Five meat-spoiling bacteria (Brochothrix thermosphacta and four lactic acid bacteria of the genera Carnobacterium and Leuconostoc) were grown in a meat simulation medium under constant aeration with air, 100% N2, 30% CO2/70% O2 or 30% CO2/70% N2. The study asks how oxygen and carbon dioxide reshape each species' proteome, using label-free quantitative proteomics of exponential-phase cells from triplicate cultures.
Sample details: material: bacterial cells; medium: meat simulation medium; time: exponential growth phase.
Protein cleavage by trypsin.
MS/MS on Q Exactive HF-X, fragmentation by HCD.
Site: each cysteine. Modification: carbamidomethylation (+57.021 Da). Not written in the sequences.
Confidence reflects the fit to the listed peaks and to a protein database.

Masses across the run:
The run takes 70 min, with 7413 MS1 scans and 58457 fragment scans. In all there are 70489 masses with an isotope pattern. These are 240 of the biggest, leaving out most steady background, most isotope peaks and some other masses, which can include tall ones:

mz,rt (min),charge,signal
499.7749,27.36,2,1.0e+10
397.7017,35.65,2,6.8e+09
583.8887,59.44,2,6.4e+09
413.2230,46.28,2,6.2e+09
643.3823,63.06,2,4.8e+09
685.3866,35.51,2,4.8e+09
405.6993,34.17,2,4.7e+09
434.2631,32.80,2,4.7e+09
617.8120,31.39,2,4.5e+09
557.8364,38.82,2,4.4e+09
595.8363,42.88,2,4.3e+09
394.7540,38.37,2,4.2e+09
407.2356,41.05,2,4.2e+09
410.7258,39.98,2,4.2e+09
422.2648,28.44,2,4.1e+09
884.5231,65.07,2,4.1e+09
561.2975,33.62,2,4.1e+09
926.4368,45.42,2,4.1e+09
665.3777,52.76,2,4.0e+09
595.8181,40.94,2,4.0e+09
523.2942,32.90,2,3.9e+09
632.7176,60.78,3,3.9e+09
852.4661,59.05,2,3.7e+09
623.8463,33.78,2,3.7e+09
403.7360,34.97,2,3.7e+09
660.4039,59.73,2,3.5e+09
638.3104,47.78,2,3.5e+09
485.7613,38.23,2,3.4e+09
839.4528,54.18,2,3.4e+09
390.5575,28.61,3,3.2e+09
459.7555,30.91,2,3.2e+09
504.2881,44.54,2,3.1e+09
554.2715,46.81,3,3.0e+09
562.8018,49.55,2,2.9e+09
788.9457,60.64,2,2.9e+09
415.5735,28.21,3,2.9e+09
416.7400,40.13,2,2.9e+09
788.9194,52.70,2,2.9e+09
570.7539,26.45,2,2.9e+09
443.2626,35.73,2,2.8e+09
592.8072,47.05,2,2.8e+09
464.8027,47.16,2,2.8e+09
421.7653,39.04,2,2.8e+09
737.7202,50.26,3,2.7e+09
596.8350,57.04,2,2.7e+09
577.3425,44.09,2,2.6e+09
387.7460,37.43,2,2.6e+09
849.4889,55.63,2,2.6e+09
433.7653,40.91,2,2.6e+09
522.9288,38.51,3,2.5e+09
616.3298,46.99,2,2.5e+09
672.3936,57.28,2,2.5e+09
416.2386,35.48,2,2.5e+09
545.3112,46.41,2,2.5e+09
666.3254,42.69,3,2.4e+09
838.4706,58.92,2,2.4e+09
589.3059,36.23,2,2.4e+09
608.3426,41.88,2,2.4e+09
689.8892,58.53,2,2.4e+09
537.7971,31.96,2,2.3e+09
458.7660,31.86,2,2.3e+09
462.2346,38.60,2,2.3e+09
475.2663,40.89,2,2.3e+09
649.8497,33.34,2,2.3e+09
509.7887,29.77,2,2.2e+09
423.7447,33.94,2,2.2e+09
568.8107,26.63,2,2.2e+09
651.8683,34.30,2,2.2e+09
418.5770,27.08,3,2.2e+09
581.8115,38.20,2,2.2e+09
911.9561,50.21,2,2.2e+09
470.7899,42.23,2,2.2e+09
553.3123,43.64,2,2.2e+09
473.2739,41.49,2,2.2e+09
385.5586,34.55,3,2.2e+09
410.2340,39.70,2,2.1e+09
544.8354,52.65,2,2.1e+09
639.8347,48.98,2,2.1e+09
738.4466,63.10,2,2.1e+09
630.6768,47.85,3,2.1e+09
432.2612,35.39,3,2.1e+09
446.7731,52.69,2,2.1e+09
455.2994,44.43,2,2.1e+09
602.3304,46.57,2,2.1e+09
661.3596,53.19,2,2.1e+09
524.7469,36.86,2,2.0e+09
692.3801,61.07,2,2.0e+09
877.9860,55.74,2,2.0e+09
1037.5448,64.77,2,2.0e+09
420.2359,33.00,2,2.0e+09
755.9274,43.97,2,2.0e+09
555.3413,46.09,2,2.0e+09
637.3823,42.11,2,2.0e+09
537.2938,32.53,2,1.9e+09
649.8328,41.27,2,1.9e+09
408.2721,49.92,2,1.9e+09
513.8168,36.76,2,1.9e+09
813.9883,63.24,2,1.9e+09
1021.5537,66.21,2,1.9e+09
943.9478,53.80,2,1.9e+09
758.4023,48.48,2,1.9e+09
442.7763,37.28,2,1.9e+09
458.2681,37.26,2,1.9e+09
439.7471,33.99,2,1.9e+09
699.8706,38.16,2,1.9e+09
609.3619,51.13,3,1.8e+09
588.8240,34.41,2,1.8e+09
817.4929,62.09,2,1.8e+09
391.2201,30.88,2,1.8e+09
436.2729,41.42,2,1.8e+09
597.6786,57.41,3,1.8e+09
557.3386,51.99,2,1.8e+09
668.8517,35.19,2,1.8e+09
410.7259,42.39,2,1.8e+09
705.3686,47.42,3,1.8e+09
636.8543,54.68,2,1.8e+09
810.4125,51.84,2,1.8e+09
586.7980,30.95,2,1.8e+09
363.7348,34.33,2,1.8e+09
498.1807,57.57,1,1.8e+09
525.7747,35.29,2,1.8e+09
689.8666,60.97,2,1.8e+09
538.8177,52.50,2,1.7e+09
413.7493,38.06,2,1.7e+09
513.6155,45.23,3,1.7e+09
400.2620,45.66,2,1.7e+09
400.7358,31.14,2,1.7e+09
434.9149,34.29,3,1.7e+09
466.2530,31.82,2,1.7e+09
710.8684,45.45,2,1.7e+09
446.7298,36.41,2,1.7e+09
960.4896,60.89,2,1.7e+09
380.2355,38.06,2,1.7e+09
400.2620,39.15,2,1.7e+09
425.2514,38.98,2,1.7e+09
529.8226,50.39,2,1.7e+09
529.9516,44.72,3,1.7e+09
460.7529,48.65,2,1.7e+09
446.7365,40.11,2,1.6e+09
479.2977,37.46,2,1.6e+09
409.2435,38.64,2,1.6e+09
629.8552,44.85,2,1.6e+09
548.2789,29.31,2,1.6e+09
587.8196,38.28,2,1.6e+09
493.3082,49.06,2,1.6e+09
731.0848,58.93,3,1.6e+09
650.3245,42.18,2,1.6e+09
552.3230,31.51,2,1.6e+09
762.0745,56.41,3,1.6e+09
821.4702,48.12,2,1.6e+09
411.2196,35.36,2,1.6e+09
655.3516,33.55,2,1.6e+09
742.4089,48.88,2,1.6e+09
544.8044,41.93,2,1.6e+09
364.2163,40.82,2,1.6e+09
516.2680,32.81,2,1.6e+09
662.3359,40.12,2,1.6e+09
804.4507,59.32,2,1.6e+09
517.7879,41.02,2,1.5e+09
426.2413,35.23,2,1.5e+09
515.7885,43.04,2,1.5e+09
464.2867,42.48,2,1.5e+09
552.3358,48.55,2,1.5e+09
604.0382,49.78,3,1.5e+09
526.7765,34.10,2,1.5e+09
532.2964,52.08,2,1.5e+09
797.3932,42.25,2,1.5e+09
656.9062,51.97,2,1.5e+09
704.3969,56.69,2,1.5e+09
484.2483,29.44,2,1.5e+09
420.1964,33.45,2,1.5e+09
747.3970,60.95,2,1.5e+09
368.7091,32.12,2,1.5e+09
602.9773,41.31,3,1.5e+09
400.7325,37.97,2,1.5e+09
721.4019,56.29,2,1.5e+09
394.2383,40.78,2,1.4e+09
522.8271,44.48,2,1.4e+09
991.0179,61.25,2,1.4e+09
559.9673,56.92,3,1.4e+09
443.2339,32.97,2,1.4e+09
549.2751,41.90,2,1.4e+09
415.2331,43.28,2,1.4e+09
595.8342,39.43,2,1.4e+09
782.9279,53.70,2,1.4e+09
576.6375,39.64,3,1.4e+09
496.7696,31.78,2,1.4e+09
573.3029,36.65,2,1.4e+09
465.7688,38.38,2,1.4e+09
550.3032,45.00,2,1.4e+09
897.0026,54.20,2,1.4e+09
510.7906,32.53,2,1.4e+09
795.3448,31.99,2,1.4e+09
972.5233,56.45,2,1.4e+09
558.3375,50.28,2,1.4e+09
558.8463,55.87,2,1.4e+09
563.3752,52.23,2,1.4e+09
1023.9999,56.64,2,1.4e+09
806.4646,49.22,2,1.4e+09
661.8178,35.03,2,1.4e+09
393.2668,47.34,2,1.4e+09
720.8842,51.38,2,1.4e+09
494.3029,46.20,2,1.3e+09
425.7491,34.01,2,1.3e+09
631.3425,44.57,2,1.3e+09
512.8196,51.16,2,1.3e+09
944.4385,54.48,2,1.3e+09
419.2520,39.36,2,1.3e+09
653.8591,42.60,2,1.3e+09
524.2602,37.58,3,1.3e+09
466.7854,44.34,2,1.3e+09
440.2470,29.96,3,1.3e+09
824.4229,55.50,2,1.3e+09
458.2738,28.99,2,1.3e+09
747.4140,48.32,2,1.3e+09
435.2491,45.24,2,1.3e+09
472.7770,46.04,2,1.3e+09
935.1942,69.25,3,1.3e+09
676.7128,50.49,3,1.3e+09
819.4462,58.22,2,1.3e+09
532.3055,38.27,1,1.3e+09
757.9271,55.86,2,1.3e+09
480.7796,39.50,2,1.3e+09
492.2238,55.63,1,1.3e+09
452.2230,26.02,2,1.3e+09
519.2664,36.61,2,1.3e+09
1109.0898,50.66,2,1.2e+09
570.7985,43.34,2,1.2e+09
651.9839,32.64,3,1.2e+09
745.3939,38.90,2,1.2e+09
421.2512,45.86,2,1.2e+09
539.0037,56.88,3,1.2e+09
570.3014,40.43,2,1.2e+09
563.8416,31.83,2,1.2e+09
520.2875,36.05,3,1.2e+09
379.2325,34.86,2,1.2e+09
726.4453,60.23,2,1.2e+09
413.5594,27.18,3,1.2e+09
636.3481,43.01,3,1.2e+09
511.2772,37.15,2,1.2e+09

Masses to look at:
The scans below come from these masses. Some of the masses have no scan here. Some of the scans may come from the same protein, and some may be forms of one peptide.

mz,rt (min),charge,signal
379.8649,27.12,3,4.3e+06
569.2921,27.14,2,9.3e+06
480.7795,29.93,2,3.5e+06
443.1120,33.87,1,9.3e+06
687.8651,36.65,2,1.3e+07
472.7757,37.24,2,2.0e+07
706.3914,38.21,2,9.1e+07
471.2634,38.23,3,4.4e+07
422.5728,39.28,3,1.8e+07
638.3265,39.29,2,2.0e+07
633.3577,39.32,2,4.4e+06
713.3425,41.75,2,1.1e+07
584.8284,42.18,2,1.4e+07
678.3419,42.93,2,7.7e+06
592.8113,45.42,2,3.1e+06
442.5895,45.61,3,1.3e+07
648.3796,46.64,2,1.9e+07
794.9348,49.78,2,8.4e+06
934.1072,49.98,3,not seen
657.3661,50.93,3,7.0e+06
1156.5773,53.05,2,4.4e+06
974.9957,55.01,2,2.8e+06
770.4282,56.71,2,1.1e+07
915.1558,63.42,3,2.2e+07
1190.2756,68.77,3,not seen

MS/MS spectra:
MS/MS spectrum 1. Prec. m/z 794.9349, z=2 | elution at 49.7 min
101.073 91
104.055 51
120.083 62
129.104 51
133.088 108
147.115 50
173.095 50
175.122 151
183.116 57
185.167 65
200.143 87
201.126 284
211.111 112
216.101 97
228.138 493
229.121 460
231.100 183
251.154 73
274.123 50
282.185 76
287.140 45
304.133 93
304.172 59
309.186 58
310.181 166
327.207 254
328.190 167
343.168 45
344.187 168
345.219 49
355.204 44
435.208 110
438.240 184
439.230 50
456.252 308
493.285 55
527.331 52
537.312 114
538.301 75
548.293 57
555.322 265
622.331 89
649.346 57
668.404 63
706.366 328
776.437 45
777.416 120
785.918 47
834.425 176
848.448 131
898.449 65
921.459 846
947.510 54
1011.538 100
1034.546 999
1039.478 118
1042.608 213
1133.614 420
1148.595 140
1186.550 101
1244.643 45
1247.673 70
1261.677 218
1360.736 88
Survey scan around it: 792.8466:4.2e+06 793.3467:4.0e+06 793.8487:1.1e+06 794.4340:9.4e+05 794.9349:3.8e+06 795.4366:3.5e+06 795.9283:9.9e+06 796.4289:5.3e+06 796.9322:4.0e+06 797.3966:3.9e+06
Sequence: EVVQVISQGTLMER, high, 99%
Protein: DNA mismatch repair protein MutS (mutS, A0A1D2LYB1)
Interpreted peaks:
y1 +R: 175.12
y3 +ME: 435.21
y4 +L: 548.29
y5 +T: 649.35
y6 +G: 706.37
y7 +Q: 834.43
y8 +S: 921.46
y9 +I: 1034.55
y10 +V: 1133.61
y11 +Q: 1261.68
y12 +V: 1360.74
b2 +EV: 229.12
b3 +V: 328.19
b4 +Q: 456.25
b5 +V: 555.32
b6 +I: 668.40
y2-17: 287.14
y11-17: 1244.64
y11-18(2+): 622.33
b2-18: 211.11
b3-18: 310.18
b4-18: 438.24
b4-17: 439.23
b5-18: 537.31
a2: 201.13
int(VQ-28): 200.14
int(SQ): 216.10
int(VQ): 228.14
int(VVQ): 327.21
Imm-Q: 101.07
Imm-M: 104.06

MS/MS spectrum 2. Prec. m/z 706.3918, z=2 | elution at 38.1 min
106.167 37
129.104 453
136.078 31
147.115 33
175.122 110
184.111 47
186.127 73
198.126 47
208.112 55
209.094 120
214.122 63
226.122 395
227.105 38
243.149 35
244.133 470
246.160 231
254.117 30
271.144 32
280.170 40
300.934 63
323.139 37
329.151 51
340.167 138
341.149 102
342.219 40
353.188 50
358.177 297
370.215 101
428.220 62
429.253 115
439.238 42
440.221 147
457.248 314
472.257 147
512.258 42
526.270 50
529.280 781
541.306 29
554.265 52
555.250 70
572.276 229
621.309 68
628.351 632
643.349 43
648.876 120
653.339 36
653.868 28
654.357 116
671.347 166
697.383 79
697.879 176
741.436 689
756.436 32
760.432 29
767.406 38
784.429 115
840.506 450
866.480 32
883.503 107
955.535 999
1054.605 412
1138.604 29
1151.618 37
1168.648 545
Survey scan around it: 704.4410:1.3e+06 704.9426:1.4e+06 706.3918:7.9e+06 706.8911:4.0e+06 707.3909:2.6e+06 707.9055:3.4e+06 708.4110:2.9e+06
Sequence: DKNVDVIVGPEAR, high, 99%
Protein: Adenine phosphoribosyltransferase (apt, A0A1D2L5C2)
Interpreted peaks:
y1 +R: 175.12
y2 +A: 246.16
y4 +PE: 472.26
y5 +G: 529.28
y6 +V: 628.35
y7 +I: 741.44
y8 +V: 840.51
y9 +D: 955.54
y10 +V: 1054.61
y11 +N: 1168.65
y12(2+) +K: 648.88
b2 +DK: 244.13
b3 +N: 358.18
b4 +V: 457.25
b5 +D: 572.28
b6 +V: 671.35
b7 +I: 784.43
b8 +V: 883.50
y5-17: 512.26
y11-17: 1151.62
b2-18: 226.12
b2-17: 227.11
b3-18: 340.17
b3-17: 341.15
b4-18: 439.24
b4-17: 440.22
b5-18: 554.27
b5-17: 555.25
b6-18: 653.34
b7-17: 767.41
b8-17: 866.48
a4: 429.25
a6: 643.35
a7: 756.44
parent-18(2+): 697.38
parent-17(2+): 697.88
int(NV-28): 186.13
int(NV): 214.12
int(KN): 243.15
int(NVD): 329.15
int(KNV): 342.22
int(NVDV): 428.22

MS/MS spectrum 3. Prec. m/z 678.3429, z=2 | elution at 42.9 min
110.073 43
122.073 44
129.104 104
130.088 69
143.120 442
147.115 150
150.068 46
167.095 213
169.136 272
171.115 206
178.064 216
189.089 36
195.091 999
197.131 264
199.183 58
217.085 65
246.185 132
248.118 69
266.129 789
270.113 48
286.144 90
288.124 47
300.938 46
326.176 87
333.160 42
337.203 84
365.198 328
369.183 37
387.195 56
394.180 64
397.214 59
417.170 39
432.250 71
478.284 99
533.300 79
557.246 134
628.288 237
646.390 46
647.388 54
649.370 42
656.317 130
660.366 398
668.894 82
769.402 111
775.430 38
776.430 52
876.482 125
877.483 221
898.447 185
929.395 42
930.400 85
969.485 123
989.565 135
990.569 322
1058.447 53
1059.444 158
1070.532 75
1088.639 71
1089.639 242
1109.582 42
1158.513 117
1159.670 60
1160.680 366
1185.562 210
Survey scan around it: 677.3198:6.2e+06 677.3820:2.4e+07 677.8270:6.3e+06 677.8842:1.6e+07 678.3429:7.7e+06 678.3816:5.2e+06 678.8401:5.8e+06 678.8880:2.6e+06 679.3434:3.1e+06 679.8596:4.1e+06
Sequence: AVDTAEIVCSYK, high, 99%
Protein: Histidine phosphatase family protein (BTBSAS_20032, A0A1D2LYI1)
Interpreted peaks:
y1 +K: 147.12
y3 +SY: 397.21
y4 +C: 557.25
y5 +V: 656.32
y6 +I: 769.40
y7 +E: 898.45
y8 +A: 969.49
y9 +T: 1070.53
y10 +D: 1185.56
b2 +AV: 171.12
b3 +D: 286.14
b4 +T: 387.20
y1-18: 129.10
y1-17: 130.09
b4-18: 369.18
a2: 143.12
int(DTA-18): 270.11
int(DTA): 288.12
int(DTAE): 417.17
Probable second peptide in the scan: GHAVITELTGEVK (2+), giving b2 195.09, y2 246.19, b3 266.13, b4 365.20, y4 432.25, b5 478.28, y5 533.30, y6 646.39, y7 775.43, y8 876.48, y9 989.57, y10 1088.64, y11 1159.67

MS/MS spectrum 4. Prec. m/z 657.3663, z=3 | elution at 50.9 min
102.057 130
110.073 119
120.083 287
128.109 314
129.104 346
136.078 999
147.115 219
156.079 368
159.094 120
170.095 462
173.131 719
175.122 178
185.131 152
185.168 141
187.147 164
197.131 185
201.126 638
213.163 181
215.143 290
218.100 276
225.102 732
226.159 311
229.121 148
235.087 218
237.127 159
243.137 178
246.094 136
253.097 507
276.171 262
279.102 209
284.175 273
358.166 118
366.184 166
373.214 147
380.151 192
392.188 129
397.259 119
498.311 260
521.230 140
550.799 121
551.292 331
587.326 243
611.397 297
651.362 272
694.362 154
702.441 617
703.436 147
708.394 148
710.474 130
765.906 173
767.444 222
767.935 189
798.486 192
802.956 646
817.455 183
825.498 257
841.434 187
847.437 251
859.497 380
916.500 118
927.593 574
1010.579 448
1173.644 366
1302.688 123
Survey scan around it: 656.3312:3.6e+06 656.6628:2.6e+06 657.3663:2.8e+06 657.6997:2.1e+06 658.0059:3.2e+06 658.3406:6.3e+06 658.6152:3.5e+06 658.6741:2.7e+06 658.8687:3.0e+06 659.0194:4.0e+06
Sequence: N[+0.9840]HIASIENYPKPGIIFR, medium, 80%
Protein: Adenine phosphoribosyltransferase (apt, A0A1D2L5C2), if the peptide is right
Interpreted peaks:
y1 +R: 175.12
y6: 702.44
y8 +PK: 927.59
y13(2+): 767.44
y14(2+) +A: 802.96
y15(2+) +I: 859.50
b2 +N[+0.9840]H: 253.10
b3 +I: 366.18
b2-18: 235.09
a2: 225.10
parent-18(3+): 651.36
Imm-E: 102.06
Imm-H: 110.07
Imm-F: 120.08
Imm-Y: 136.08

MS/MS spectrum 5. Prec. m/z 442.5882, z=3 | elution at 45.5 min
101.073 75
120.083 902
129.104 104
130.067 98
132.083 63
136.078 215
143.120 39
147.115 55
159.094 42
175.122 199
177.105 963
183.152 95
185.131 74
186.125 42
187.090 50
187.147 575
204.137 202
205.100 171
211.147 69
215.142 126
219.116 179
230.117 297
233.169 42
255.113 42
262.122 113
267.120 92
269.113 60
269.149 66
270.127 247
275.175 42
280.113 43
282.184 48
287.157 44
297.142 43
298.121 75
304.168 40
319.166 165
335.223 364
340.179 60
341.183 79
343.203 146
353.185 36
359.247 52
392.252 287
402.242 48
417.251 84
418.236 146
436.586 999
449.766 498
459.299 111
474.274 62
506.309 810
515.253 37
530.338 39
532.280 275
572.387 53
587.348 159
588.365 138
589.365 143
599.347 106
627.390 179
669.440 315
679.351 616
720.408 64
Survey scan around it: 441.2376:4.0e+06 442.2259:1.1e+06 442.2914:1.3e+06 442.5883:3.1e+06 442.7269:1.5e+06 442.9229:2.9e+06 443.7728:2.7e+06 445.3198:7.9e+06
Sequence: QWLDRPLIER, high, 99%
Protein: DNA mismatch repair protein MutS (mutS, A0A1D2LYB1)
Interpreted peaks:
y1 +R: 175.12
y2 +E: 304.17
y3 +I: 417.25
y4 +L: 530.34
y5 +P: 627.39
y6(2+) +R: 392.25
y7(2+) +D: 449.77
y8(2+) +L: 506.31
y9(2+) +W: 599.35
b2-18: 297.14
b2-17: 298.12
b5-18(2+): 341.18
a1: 101.07
a2: 287.16
parent-18(3+): 436.59
Imm-W: 159.09

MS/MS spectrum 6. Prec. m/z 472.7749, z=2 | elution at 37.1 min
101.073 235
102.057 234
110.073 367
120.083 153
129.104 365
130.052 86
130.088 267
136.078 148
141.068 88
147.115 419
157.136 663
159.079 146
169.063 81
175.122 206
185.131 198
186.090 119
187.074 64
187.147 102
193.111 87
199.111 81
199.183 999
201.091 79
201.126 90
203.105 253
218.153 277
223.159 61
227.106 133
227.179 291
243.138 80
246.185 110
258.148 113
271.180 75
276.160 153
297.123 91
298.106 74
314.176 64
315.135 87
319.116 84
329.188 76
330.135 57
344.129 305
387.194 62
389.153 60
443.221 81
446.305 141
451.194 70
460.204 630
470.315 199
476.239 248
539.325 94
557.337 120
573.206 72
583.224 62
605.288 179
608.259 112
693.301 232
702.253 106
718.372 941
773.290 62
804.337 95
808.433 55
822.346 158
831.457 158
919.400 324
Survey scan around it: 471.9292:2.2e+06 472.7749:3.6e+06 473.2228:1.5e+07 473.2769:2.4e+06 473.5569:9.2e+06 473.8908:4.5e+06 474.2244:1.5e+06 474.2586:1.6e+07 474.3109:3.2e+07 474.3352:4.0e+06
Sequence: IILEAEEK, high, 99%
Protein: DNA mismatch repair protein MutS (mutS, A0A1D2LYB1)
Interpreted peaks:
y1 +K: 147.12
y2 +E: 276.16
y4 +AE: 476.24
y5 +E: 605.29
y6 +L: 718.37
y7 +I: 831.46
b2 +II: 227.18
y1-18: 129.10
y1-17: 130.09
y2-18: 258.15
y3-18: 387.19
a2: 199.18
int(LEA): 314.18
int(EAE): 330.14
int(LEAE): 443.22
Imm-E: 102.06

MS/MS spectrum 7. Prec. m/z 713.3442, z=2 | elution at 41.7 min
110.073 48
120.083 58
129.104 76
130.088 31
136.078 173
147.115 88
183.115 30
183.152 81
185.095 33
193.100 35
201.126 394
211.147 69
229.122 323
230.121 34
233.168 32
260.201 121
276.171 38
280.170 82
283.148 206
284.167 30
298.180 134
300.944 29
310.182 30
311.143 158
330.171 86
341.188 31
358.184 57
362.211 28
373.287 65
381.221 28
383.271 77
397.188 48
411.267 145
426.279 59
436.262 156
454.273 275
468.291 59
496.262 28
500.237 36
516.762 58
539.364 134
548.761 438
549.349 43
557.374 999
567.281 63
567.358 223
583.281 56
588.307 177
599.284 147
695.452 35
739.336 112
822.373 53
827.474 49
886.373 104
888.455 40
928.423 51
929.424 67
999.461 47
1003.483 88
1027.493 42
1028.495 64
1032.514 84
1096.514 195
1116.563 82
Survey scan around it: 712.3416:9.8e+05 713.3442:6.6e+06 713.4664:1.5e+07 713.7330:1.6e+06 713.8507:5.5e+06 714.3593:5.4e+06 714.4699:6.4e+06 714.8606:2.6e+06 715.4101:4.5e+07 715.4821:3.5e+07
Sequence: DITPLM[+15.9949]GN[+0.9840]GEAYK, high, 98%
Protein: Adenine phosphoribosyltransferase (apt, A0A1D2L5C2)
Interpreted peaks:
y1 +K: 147.12
y2 +Y: 310.18
y3 +A: 381.22
y5 +GE: 567.28
y7 +GN[+0.9840]: 739.34
y8 +M[+15.9949]: 886.37
y9 +L: 999.46
y9(2+): 500.24
y10 +P: 1096.51
y10(2+): 548.76
y11(2+) +T: 599.28
b2 +DI: 229.12
b3 +T: 330.17
y1-18: 129.10
y1-17: 130.09
y8-64: 822.37
y10-64: 1032.51
y10-64(2+): 516.76
a2: 201.13
int(PLM[+15.9949]): 358.18
Imm-Y: 136.08

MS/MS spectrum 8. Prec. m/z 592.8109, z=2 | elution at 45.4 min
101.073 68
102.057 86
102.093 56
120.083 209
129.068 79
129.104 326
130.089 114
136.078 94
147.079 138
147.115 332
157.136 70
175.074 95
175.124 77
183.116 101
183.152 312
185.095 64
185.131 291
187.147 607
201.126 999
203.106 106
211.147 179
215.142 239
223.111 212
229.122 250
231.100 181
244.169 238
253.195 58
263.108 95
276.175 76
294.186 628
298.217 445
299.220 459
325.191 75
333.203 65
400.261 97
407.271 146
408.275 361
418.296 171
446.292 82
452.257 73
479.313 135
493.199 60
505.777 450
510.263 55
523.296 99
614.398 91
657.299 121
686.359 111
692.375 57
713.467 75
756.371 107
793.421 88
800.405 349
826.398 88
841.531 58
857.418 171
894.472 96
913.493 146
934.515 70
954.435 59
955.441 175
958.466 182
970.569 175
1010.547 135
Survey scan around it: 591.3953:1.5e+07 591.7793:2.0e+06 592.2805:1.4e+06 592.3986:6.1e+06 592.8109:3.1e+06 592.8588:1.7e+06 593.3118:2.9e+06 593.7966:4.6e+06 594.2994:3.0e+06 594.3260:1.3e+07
Sequence: SSPLNYAGFTK, high, 98%
Protein: Inorganic phosphate transporter (pitB, A0A1D2KYN1)
Interpreted peaks:
y1 +K: 147.12
y4 +GFT: 452.26
y5 +A: 523.30
y6 +Y: 686.36
y7 +N: 800.41
y8 +L: 913.49
y9 +P: 1010.55
y9(2+): 505.78
b2 +SS: 175.07
y1-18: 129.10
y1-17: 130.09
a2: 147.08
int(PLN): 325.19
Imm-F: 120.08
Imm-Y: 136.08
Probable second peptide in the scan: DLTTVM[+15.9949]SEFK (2+), giving b2 229.12, y2 294.19, y4 510.26, y5 657.30, y6 756.37, y7 857.42, y8 958.47

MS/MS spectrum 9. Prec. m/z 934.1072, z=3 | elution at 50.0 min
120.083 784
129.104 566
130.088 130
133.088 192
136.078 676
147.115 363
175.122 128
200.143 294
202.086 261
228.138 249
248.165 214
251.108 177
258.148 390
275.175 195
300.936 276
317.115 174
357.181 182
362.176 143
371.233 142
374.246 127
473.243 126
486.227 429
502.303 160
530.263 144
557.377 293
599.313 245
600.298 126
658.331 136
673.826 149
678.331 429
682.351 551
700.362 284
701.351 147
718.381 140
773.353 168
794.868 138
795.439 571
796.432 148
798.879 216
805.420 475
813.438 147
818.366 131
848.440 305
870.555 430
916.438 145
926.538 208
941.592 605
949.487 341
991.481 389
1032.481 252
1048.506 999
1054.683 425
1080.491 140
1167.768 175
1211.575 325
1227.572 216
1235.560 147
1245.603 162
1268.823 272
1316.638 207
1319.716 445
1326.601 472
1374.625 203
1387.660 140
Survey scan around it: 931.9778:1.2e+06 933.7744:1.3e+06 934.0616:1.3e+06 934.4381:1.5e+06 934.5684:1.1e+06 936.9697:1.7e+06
Sequence: IKEGETSYGDFFVDYGGESSEQVQK with an M+1 precursor, high, 99%
Protein: Histidine phosphatase family protein (BTBSAS_20032, A0A1D2LYI1)
Interpreted peaks:
y1 +K: 147.12
y2 +Q: 275.18
y3 +V: 374.25
y4 +Q: 502.30
y6 +SE: 718.38
y7 +S: 805.42
y9 +GE: 991.48
y10 +G: 1048.51
y11 +Y: 1211.58
y12 +D: 1326.60
b3 +IKE: 371.23
b10: 1080.49
b11 +F: 1227.57
b12 +F: 1374.63
b14(2+) +VD: 794.87
y1-18: 129.10
y1-17: 130.09
y2-17: 258.15
y6-18: 700.36
y6-17: 701.35
y8-18: 916.44
int(EQV): 357.18
int(FVD): 362.18
Imm-F: 120.08
Imm-Y: 136.08

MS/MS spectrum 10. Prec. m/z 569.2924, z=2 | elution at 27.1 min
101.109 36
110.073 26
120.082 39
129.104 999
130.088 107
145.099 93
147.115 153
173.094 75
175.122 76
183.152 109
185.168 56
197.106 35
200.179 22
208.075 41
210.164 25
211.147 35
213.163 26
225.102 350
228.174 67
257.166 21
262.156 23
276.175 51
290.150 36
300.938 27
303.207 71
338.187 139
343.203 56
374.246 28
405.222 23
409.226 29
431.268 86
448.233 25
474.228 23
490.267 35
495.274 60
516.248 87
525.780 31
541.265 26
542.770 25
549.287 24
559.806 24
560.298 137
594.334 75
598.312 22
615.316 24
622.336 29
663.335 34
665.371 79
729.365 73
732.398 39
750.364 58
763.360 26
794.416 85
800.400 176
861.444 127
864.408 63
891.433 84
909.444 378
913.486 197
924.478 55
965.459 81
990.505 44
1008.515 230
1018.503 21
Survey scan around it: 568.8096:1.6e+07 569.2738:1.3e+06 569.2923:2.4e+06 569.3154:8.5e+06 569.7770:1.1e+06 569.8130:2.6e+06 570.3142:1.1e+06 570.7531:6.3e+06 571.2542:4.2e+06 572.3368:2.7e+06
Sequence: SHLANVPEDR, high, 99%
Protein: DNA mismatch repair protein MutS (mutS, A0A1D2LYB1)
Interpreted peaks:
y1 +R: 175.12
y2 +D: 290.15
y4 +PE: 516.25
y5 +V: 615.32
y6 +N: 729.37
y7 +A: 800.40
y8 +L: 913.49
y9(2+) +H: 525.78
b2 +SH: 225.10
b3 +L: 338.19
b4 +A: 409.23
b6 +NV: 622.34
a2: 197.11
Imm-H: 110.07
Probable second peptide in the scan: KVDEAYGAGVK (2+), giving y1 147.12, b2 228.17, y3 303.21, b3 343.20, y4 374.25, y5 431.27, y6 594.33, y7 665.37, y8 794.42, b9 891.43, y9 909.44, b10 990.51, y10 1008.52

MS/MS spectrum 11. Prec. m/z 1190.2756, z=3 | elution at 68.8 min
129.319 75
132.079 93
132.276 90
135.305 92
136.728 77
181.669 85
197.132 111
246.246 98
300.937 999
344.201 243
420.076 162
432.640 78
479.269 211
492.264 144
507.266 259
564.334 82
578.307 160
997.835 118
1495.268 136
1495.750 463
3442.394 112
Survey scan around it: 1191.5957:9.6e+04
Sequence: no confident match

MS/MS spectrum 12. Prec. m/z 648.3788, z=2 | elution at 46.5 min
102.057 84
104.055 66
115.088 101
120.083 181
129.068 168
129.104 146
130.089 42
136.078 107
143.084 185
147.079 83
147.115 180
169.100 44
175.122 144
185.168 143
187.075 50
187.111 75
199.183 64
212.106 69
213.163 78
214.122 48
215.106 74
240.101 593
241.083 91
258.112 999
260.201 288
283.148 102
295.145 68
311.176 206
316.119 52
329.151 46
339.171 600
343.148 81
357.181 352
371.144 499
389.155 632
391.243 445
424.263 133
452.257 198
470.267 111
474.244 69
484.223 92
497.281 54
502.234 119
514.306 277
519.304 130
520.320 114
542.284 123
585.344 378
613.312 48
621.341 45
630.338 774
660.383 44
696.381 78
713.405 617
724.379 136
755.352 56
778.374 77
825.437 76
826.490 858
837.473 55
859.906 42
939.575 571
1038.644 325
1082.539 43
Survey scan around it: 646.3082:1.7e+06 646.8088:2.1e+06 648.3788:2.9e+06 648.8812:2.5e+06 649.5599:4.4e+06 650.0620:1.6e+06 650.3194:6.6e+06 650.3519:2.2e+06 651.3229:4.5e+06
Sequence: EQVIIQAPLER, high, 99%
Protein: DNA mismatch repair protein MutS (mutS, A0A1D2LYB1)
Interpreted peaks:
y1 +R: 175.12
y4 +PLE: 514.31
y5 +A: 585.34
y6 +Q: 713.41
y7 +I: 826.49
y8 +I: 939.58
y9 +V: 1038.64
b2 +EQ: 258.11
b3 +V: 357.18
b4 +I: 470.27
y4-17: 497.28
y6-17: 696.38
b2-18: 240.10
b2-17: 241.08
b3-18: 339.17
b4-18: 452.26
a1: 102.06
int(AP): 169.10
int(VI-28): 185.17
int(VI): 213.16

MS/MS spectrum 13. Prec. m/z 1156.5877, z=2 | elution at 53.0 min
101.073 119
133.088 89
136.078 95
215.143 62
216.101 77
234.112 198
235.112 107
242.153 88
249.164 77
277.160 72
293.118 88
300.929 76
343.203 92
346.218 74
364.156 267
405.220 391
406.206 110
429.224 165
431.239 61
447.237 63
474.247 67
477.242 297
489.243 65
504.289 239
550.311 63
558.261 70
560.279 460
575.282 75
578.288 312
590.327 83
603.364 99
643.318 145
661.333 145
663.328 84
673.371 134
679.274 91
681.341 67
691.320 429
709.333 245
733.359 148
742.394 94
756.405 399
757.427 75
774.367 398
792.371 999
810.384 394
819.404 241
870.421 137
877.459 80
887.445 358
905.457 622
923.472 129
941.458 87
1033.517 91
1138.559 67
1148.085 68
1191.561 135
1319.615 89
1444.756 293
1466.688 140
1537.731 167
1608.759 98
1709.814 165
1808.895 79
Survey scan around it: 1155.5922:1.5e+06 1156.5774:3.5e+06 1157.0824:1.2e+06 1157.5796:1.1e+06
Sequence: YLQVVTAAFQSYAHGTNDAQK, high, 99%
Protein: Inorganic phosphate transporter (pitB, A0A1D2KYN1)
Interpreted peaks:
y3 +AQK: 346.22
y5 +ND: 575.28
y7 +GT: 733.36
y8 +H: 870.42
y9 +A: 941.46
y11 +SY: 1191.56
y12 +Q: 1319.62
y13 +F: 1466.69
y14 +A: 1537.73
y15 +A: 1608.76
y16 +T: 1709.81
y17 +V: 1808.90
b2 +YL: 277.16
b3 +Q: 405.22
b4 +V: 504.29
b5 +V: 603.36
y5-17: 558.26
b7-18: 757.43
a2: 249.16
parent-17(2+): 1148.09
int(VTAA): 343.20
Imm-Q: 101.07
Imm-Y: 136.08

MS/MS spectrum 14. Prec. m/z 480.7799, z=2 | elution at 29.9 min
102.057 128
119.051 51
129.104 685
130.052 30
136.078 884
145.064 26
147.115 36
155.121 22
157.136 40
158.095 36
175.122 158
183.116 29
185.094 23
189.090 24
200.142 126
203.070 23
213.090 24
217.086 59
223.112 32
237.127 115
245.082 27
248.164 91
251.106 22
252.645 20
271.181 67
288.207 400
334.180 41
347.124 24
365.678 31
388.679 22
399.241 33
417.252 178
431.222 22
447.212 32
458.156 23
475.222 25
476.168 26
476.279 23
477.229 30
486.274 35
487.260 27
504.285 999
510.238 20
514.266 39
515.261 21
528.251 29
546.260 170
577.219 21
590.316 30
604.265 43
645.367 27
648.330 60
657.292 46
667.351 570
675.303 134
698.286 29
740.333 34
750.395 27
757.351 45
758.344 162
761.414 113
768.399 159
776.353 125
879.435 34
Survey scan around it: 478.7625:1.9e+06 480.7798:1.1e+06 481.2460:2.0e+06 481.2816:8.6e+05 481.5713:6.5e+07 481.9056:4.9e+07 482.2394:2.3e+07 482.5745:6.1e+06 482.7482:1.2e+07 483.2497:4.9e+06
Sequence: AKLGDIDTK, fairly high, 90%
Protein: Adenine phosphoribosyltransferase (apt, A0A1D2L5C2)
Interpreted peaks:
y1 +K: 147.12
y2 +T: 248.16
y4 +ID: 476.28
y6 +GD: 648.33
y7 +L: 761.41
b2 +AK: 200.14
y1-18: 129.10
b2-17: 183.12
Probable second peptide in the scan: AKGSSDETYSELR (3+), giving y1 175.12, y2 288.21, y3 417.25, y4 504.29, b6 546.26, y5 667.35, b7 675.30, y6 768.40, b8 776.35

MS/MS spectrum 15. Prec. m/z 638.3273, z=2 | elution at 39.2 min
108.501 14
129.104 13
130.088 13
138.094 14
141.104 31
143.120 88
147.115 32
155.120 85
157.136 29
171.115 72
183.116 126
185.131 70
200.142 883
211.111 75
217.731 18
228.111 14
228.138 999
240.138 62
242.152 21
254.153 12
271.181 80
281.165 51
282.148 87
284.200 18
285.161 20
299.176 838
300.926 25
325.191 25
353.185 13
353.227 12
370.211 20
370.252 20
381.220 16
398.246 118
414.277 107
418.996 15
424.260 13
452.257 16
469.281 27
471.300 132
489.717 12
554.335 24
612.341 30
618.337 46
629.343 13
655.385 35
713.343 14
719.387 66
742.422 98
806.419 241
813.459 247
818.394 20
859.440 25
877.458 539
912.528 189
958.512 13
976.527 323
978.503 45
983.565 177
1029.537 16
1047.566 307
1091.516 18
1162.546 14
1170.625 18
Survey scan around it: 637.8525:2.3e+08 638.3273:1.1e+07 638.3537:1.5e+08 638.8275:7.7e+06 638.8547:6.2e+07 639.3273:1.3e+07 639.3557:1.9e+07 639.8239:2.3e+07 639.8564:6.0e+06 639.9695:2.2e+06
Sequence: IAICEQVEDAK, medium, 70%
Protein: DNA mismatch repair protein MutS (mutS, A0A1D2LYB1), if the peptide is right
Interpreted peaks:
y1 +K: 147.12
y7: 818.39
y8(2+) +C: 489.72
y9 +I: 1091.52
y10 +A: 1162.55
b2 +IA: 185.13
y1-18: 129.10
y1-17: 130.09
y2-18: 200.14
a2: 157.14
Probable second peptide in the scan: NLAVASTM[+15.9949]GPGLK (2+), giving b2 228.14, b3 299.18, b4 398.25, y4 414.28, b5 469.28, y5 471.30, y6 618.34, y7 719.39, y8 806.42, y9 877.46, y10 976.53, y11 1047.57

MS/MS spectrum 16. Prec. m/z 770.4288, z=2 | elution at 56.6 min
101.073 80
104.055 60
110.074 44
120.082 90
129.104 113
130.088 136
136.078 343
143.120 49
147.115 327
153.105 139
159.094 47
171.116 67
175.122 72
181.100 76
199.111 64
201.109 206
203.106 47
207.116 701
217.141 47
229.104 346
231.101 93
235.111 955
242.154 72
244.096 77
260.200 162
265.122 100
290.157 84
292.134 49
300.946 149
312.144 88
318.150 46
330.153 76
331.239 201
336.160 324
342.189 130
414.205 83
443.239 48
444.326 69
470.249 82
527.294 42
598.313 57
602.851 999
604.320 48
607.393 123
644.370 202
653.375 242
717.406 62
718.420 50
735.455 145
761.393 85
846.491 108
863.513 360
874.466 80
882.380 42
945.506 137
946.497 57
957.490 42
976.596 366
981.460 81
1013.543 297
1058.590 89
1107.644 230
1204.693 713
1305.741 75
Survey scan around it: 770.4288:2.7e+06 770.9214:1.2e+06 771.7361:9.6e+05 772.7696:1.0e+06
Sequence: AYTPMIQQYLAIK, high, 99%
Protein: DNA mismatch repair protein MutS (mutS, A0A1D2LYB1)
Interpreted peaks:
y1 +K: 147.12
y2 +I: 260.20
y3 +A: 331.24
y4 +L: 444.33
y5 +Y: 607.39
y6 +Q: 735.46
y7 +Q: 863.51
y8 +I: 976.60
y9 +M: 1107.64
y10 +P: 1204.69
y10(2+): 602.85
y11 +T: 1305.74
y11(2+): 653.38
b2 +AY: 235.11
b3 +T: 336.16
y1-18: 129.10
y1-17: 130.09
y6-17: 718.42
y7-17: 846.49
y11-18(2+): 644.37
b3-18: 318.15
a2: 207.12
int(TP-28): 171.12
int(TP-18): 181.10
int(TP): 199.11
int(PM-28): 201.11
int(PM): 229.10
int(IQ): 242.15
int(YT): 265.12
int(QY): 292.13
int(TPM-18): 312.14
int(TPM): 330.15
int(PMI): 342.19
int(TPMI): 443.24
int(PMIQ): 470.25
int(PMIQQ): 598.31
Imm-Q: 101.07
Imm-M: 104.06
Imm-Y: 136.08

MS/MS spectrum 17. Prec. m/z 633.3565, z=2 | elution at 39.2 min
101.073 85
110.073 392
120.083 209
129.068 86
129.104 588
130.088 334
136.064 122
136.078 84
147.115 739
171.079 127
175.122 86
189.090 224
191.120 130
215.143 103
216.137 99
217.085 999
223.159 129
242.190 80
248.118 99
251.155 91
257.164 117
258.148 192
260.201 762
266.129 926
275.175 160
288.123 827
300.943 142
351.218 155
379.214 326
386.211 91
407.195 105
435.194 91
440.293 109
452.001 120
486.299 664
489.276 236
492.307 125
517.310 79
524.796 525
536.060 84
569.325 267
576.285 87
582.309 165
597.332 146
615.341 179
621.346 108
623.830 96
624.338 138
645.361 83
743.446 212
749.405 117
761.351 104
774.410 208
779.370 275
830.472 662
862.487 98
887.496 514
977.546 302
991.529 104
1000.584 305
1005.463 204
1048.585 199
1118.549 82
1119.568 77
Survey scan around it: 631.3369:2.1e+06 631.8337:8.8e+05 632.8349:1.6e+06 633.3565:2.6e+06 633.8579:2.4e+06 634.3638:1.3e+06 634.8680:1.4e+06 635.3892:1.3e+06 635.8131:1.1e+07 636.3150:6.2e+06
Sequence: AGHILEQLEQK, high, 99%
Protein: DNA mismatch repair protein MutS (mutS, A0A1D2LYB1)
Interpreted peaks:
y1 +K: 147.12
y2 +Q: 275.18
y4 +LE: 517.31
y5 +Q: 645.36
y6 +E: 774.41
y7 +L: 887.50
y8 +I: 1000.58
y9(2+) +H: 569.33
b2 +AG: 129.07
b3 +H: 266.13
b4 +I: 379.21
b6 +LE: 621.35
b7 +Q: 749.41
b8 +L: 862.49
b9 +E: 991.53
y1-18: 129.10
y1-17: 130.09
y2-18: 257.16
y2-17: 258.15
y3-18: 386.21
b3-18: 248.12
a2: 101.07
a4: 351.22
Imm-H: 110.07

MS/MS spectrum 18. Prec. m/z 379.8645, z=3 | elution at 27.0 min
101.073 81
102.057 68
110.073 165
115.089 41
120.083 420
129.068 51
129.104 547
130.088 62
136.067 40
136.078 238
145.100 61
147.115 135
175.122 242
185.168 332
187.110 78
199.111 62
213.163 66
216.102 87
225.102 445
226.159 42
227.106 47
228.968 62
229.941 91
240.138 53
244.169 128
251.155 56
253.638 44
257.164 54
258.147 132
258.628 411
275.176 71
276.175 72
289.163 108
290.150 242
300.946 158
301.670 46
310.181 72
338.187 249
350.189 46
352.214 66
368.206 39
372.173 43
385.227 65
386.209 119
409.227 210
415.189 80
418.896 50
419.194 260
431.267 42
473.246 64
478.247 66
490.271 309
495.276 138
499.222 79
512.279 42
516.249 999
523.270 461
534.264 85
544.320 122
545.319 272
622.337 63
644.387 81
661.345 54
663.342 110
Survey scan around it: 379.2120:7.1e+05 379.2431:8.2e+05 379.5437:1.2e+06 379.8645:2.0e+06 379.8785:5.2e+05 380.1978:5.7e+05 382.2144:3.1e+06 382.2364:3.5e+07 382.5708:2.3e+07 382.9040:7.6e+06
Same neutral mass as scan 10, in a different charge state and at about the same time. The peaks in common include scan 10's b2, b3, b4, b6, y1, y2 and y4.
Sequence: SHLANVPEDR, high, 99%
Protein: DNA mismatch repair protein MutS (mutS, A0A1D2LYB1)
Interpreted peaks:
y1 +R: 175.12
y2 +D: 290.15
y3 +E: 419.19
y4 +P: 516.25
y4(2+): 258.63
b2 +SH: 225.10
b3 +L: 338.19
b4 +A: 409.23
b5 +N: 523.27
b6 +V: 622.34
y4-17: 499.22
a5: 495.28
int(PE-28): 199.11
int(PE): 227.11
int(HL): 251.16
Imm-E: 102.06
Imm-H: 110.07

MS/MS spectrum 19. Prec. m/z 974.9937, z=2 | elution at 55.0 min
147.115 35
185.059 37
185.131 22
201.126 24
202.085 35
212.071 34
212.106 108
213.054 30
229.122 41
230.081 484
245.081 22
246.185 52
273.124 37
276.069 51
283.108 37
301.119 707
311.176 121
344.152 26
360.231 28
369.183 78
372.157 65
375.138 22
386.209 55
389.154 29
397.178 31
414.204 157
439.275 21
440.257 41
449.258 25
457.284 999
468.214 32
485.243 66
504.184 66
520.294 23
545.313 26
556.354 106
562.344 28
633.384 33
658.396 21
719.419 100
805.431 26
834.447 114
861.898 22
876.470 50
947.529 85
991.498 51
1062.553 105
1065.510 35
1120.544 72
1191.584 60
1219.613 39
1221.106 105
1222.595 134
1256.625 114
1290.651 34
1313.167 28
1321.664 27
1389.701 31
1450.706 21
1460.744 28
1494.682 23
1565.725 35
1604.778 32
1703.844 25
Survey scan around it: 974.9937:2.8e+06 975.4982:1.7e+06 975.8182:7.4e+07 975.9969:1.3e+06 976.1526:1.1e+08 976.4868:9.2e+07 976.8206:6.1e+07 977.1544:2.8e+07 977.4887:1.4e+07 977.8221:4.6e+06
Sequence: EVIM[+15.9949]ASDTDEALLEQLR, fairly high, 90%
Protein: DNA mismatch repair protein MutS (mutS, A0A1D2LYB1)
Interpreted peaks:
y4: 545.31
y5 +L: 658.40
y12: 1389.70
y13 +A: 1460.74
b2 +EV: 229.12
y15-17: 1703.84
a2: 201.13
Probable second peptide in the scan: DNAIAPTIHLNEADEVCDLDYVPNVK (3+), giving y1 147.12, b2 230.08, y2 246.19, b3 301.12, y3 360.23, b4 414.20, y4 457.28, b5 485.24, y5 556.35, y6 719.42, y7 834.45, y8 947.53, y10 1222.60, y11 1321.66, y12 1450.71, b15 1604.78

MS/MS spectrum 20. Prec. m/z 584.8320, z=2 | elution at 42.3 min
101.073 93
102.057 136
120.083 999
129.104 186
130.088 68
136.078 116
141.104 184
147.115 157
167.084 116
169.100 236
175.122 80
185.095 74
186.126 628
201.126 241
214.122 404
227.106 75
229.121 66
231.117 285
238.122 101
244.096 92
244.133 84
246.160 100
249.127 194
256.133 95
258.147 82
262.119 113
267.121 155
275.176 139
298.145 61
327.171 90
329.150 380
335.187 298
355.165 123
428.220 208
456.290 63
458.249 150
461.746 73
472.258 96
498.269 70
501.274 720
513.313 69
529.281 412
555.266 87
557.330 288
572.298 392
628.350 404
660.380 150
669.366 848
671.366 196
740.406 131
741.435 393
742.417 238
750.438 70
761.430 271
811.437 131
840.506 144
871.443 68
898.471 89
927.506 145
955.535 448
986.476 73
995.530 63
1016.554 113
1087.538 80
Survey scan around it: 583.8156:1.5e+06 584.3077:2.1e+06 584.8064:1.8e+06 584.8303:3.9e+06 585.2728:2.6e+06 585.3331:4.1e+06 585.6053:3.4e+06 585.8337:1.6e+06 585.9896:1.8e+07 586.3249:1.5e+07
Compared with scan 2, this peptide measures about 243.12 Da lighter. The peaks in common include scan 2's y1, y2, y4, y5, y6, y7, y8 and y9. Shifted by that mass: that scan's b4 to 214.12 (b2 here), b5 to 329.15 (b3 here), b6 to 428.22 (b4 here).
Sequence: NVDVIVGPEAR, fairly high, 90%
Protein: Adenine phosphoribosyltransferase (apt, A0A1D2L5C2)
Interpreted peaks:
y1 +R: 175.12
y2 +A: 246.16
y4 +PE: 472.26
y5 +G: 529.28
y6 +V: 628.35
y7 +I: 741.44
y8 +V: 840.51
y9 +D: 955.54
b2 +NV: 214.12
b3 +D: 329.15
b4 +V: 428.22
a2: 186.13
int(PEA): 298.15
int(GPEA): 355.17
Imm-E: 102.06

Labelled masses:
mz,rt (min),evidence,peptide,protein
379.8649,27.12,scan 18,SHLANVPEDR,mutS
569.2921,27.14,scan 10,SHLANVPEDR,mutS
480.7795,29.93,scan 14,AKLGDIDTK,apt
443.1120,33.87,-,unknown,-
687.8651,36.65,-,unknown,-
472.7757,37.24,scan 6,IILEAEEK,mutS
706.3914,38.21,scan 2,DKNVDVIVGPEAR,apt
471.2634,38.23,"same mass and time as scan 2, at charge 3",DKNVDVIVGPEAR,apt
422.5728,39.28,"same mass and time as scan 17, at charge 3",AGHILEQLEQK,mutS
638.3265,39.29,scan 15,IAICEQVEDAK (uncertain),"mutS, if the peptide is right"
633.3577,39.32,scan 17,AGHILEQLEQK,mutS
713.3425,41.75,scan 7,DITPLM[+15.9949]GN[+0.9840]GEAYK,apt
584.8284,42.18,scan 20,NVDVIVGPEAR,apt
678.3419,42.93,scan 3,AVDTAEIVCSYK,Histidine phosphatase family protein (A0A1D2LYI1)
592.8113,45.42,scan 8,SSPLNYAGFTK,pitB
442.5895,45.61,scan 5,QWLDRPLIER,mutS
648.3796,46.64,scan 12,EQVIIQAPLER,mutS
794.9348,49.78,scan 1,EVVQVISQGTLMER,mutS
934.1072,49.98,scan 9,IKEGETSYGDFFVDYGGESSEQVQK with an M+1 precursor,Histidine phosphatase family protein (A0A1D2LYI1)
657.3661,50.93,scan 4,N[+0.9840]HIASIENYPKPGIIFR (uncertain),"apt, if the peptide is right"
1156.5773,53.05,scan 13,YLQVVTAAFQSYAHGTNDAQK,pitB
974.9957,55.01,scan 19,EVIM[+15.9949]ASDTDEALLEQLR,mutS
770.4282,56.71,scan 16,AYTPMIQQYLAIK,mutS
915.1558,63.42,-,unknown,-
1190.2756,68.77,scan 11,unknown,-

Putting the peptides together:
- Scans 1, 5, 6, 10, 12, 16, 17, 18 and 19: 8 peptides of DNA mismatch repair protein MutS (mutS, A0A1D2LYB1). These scans cover residues 2-14, 102-115, 172-188, 296-305, 470-479, 503-510 and 781-802 of its 882 residues. Scan 15 may belong here too.
- Scans 2, 7, 14 and 20: 4 peptides of Adenine phosphoribosyltransferase (apt, A0A1D2L5C2). These scans cover residues 25-37, 49-61 and 160-168 of its 173 residues. Scan 4 may belong here too.
- Scans 3 and 9: 2 peptides of Histidine phosphatase family protein (BTBSAS_20032, A0A1D2LYI1). These scans cover residues 61-72 and 99-123 of its 193 residues.
- Scans 8 and 13: 2 peptides of Inorganic phosphate transporter (pitB, A0A1D2KYN1). These scans cover residues 129-139 and 180-200 of its 337 residues.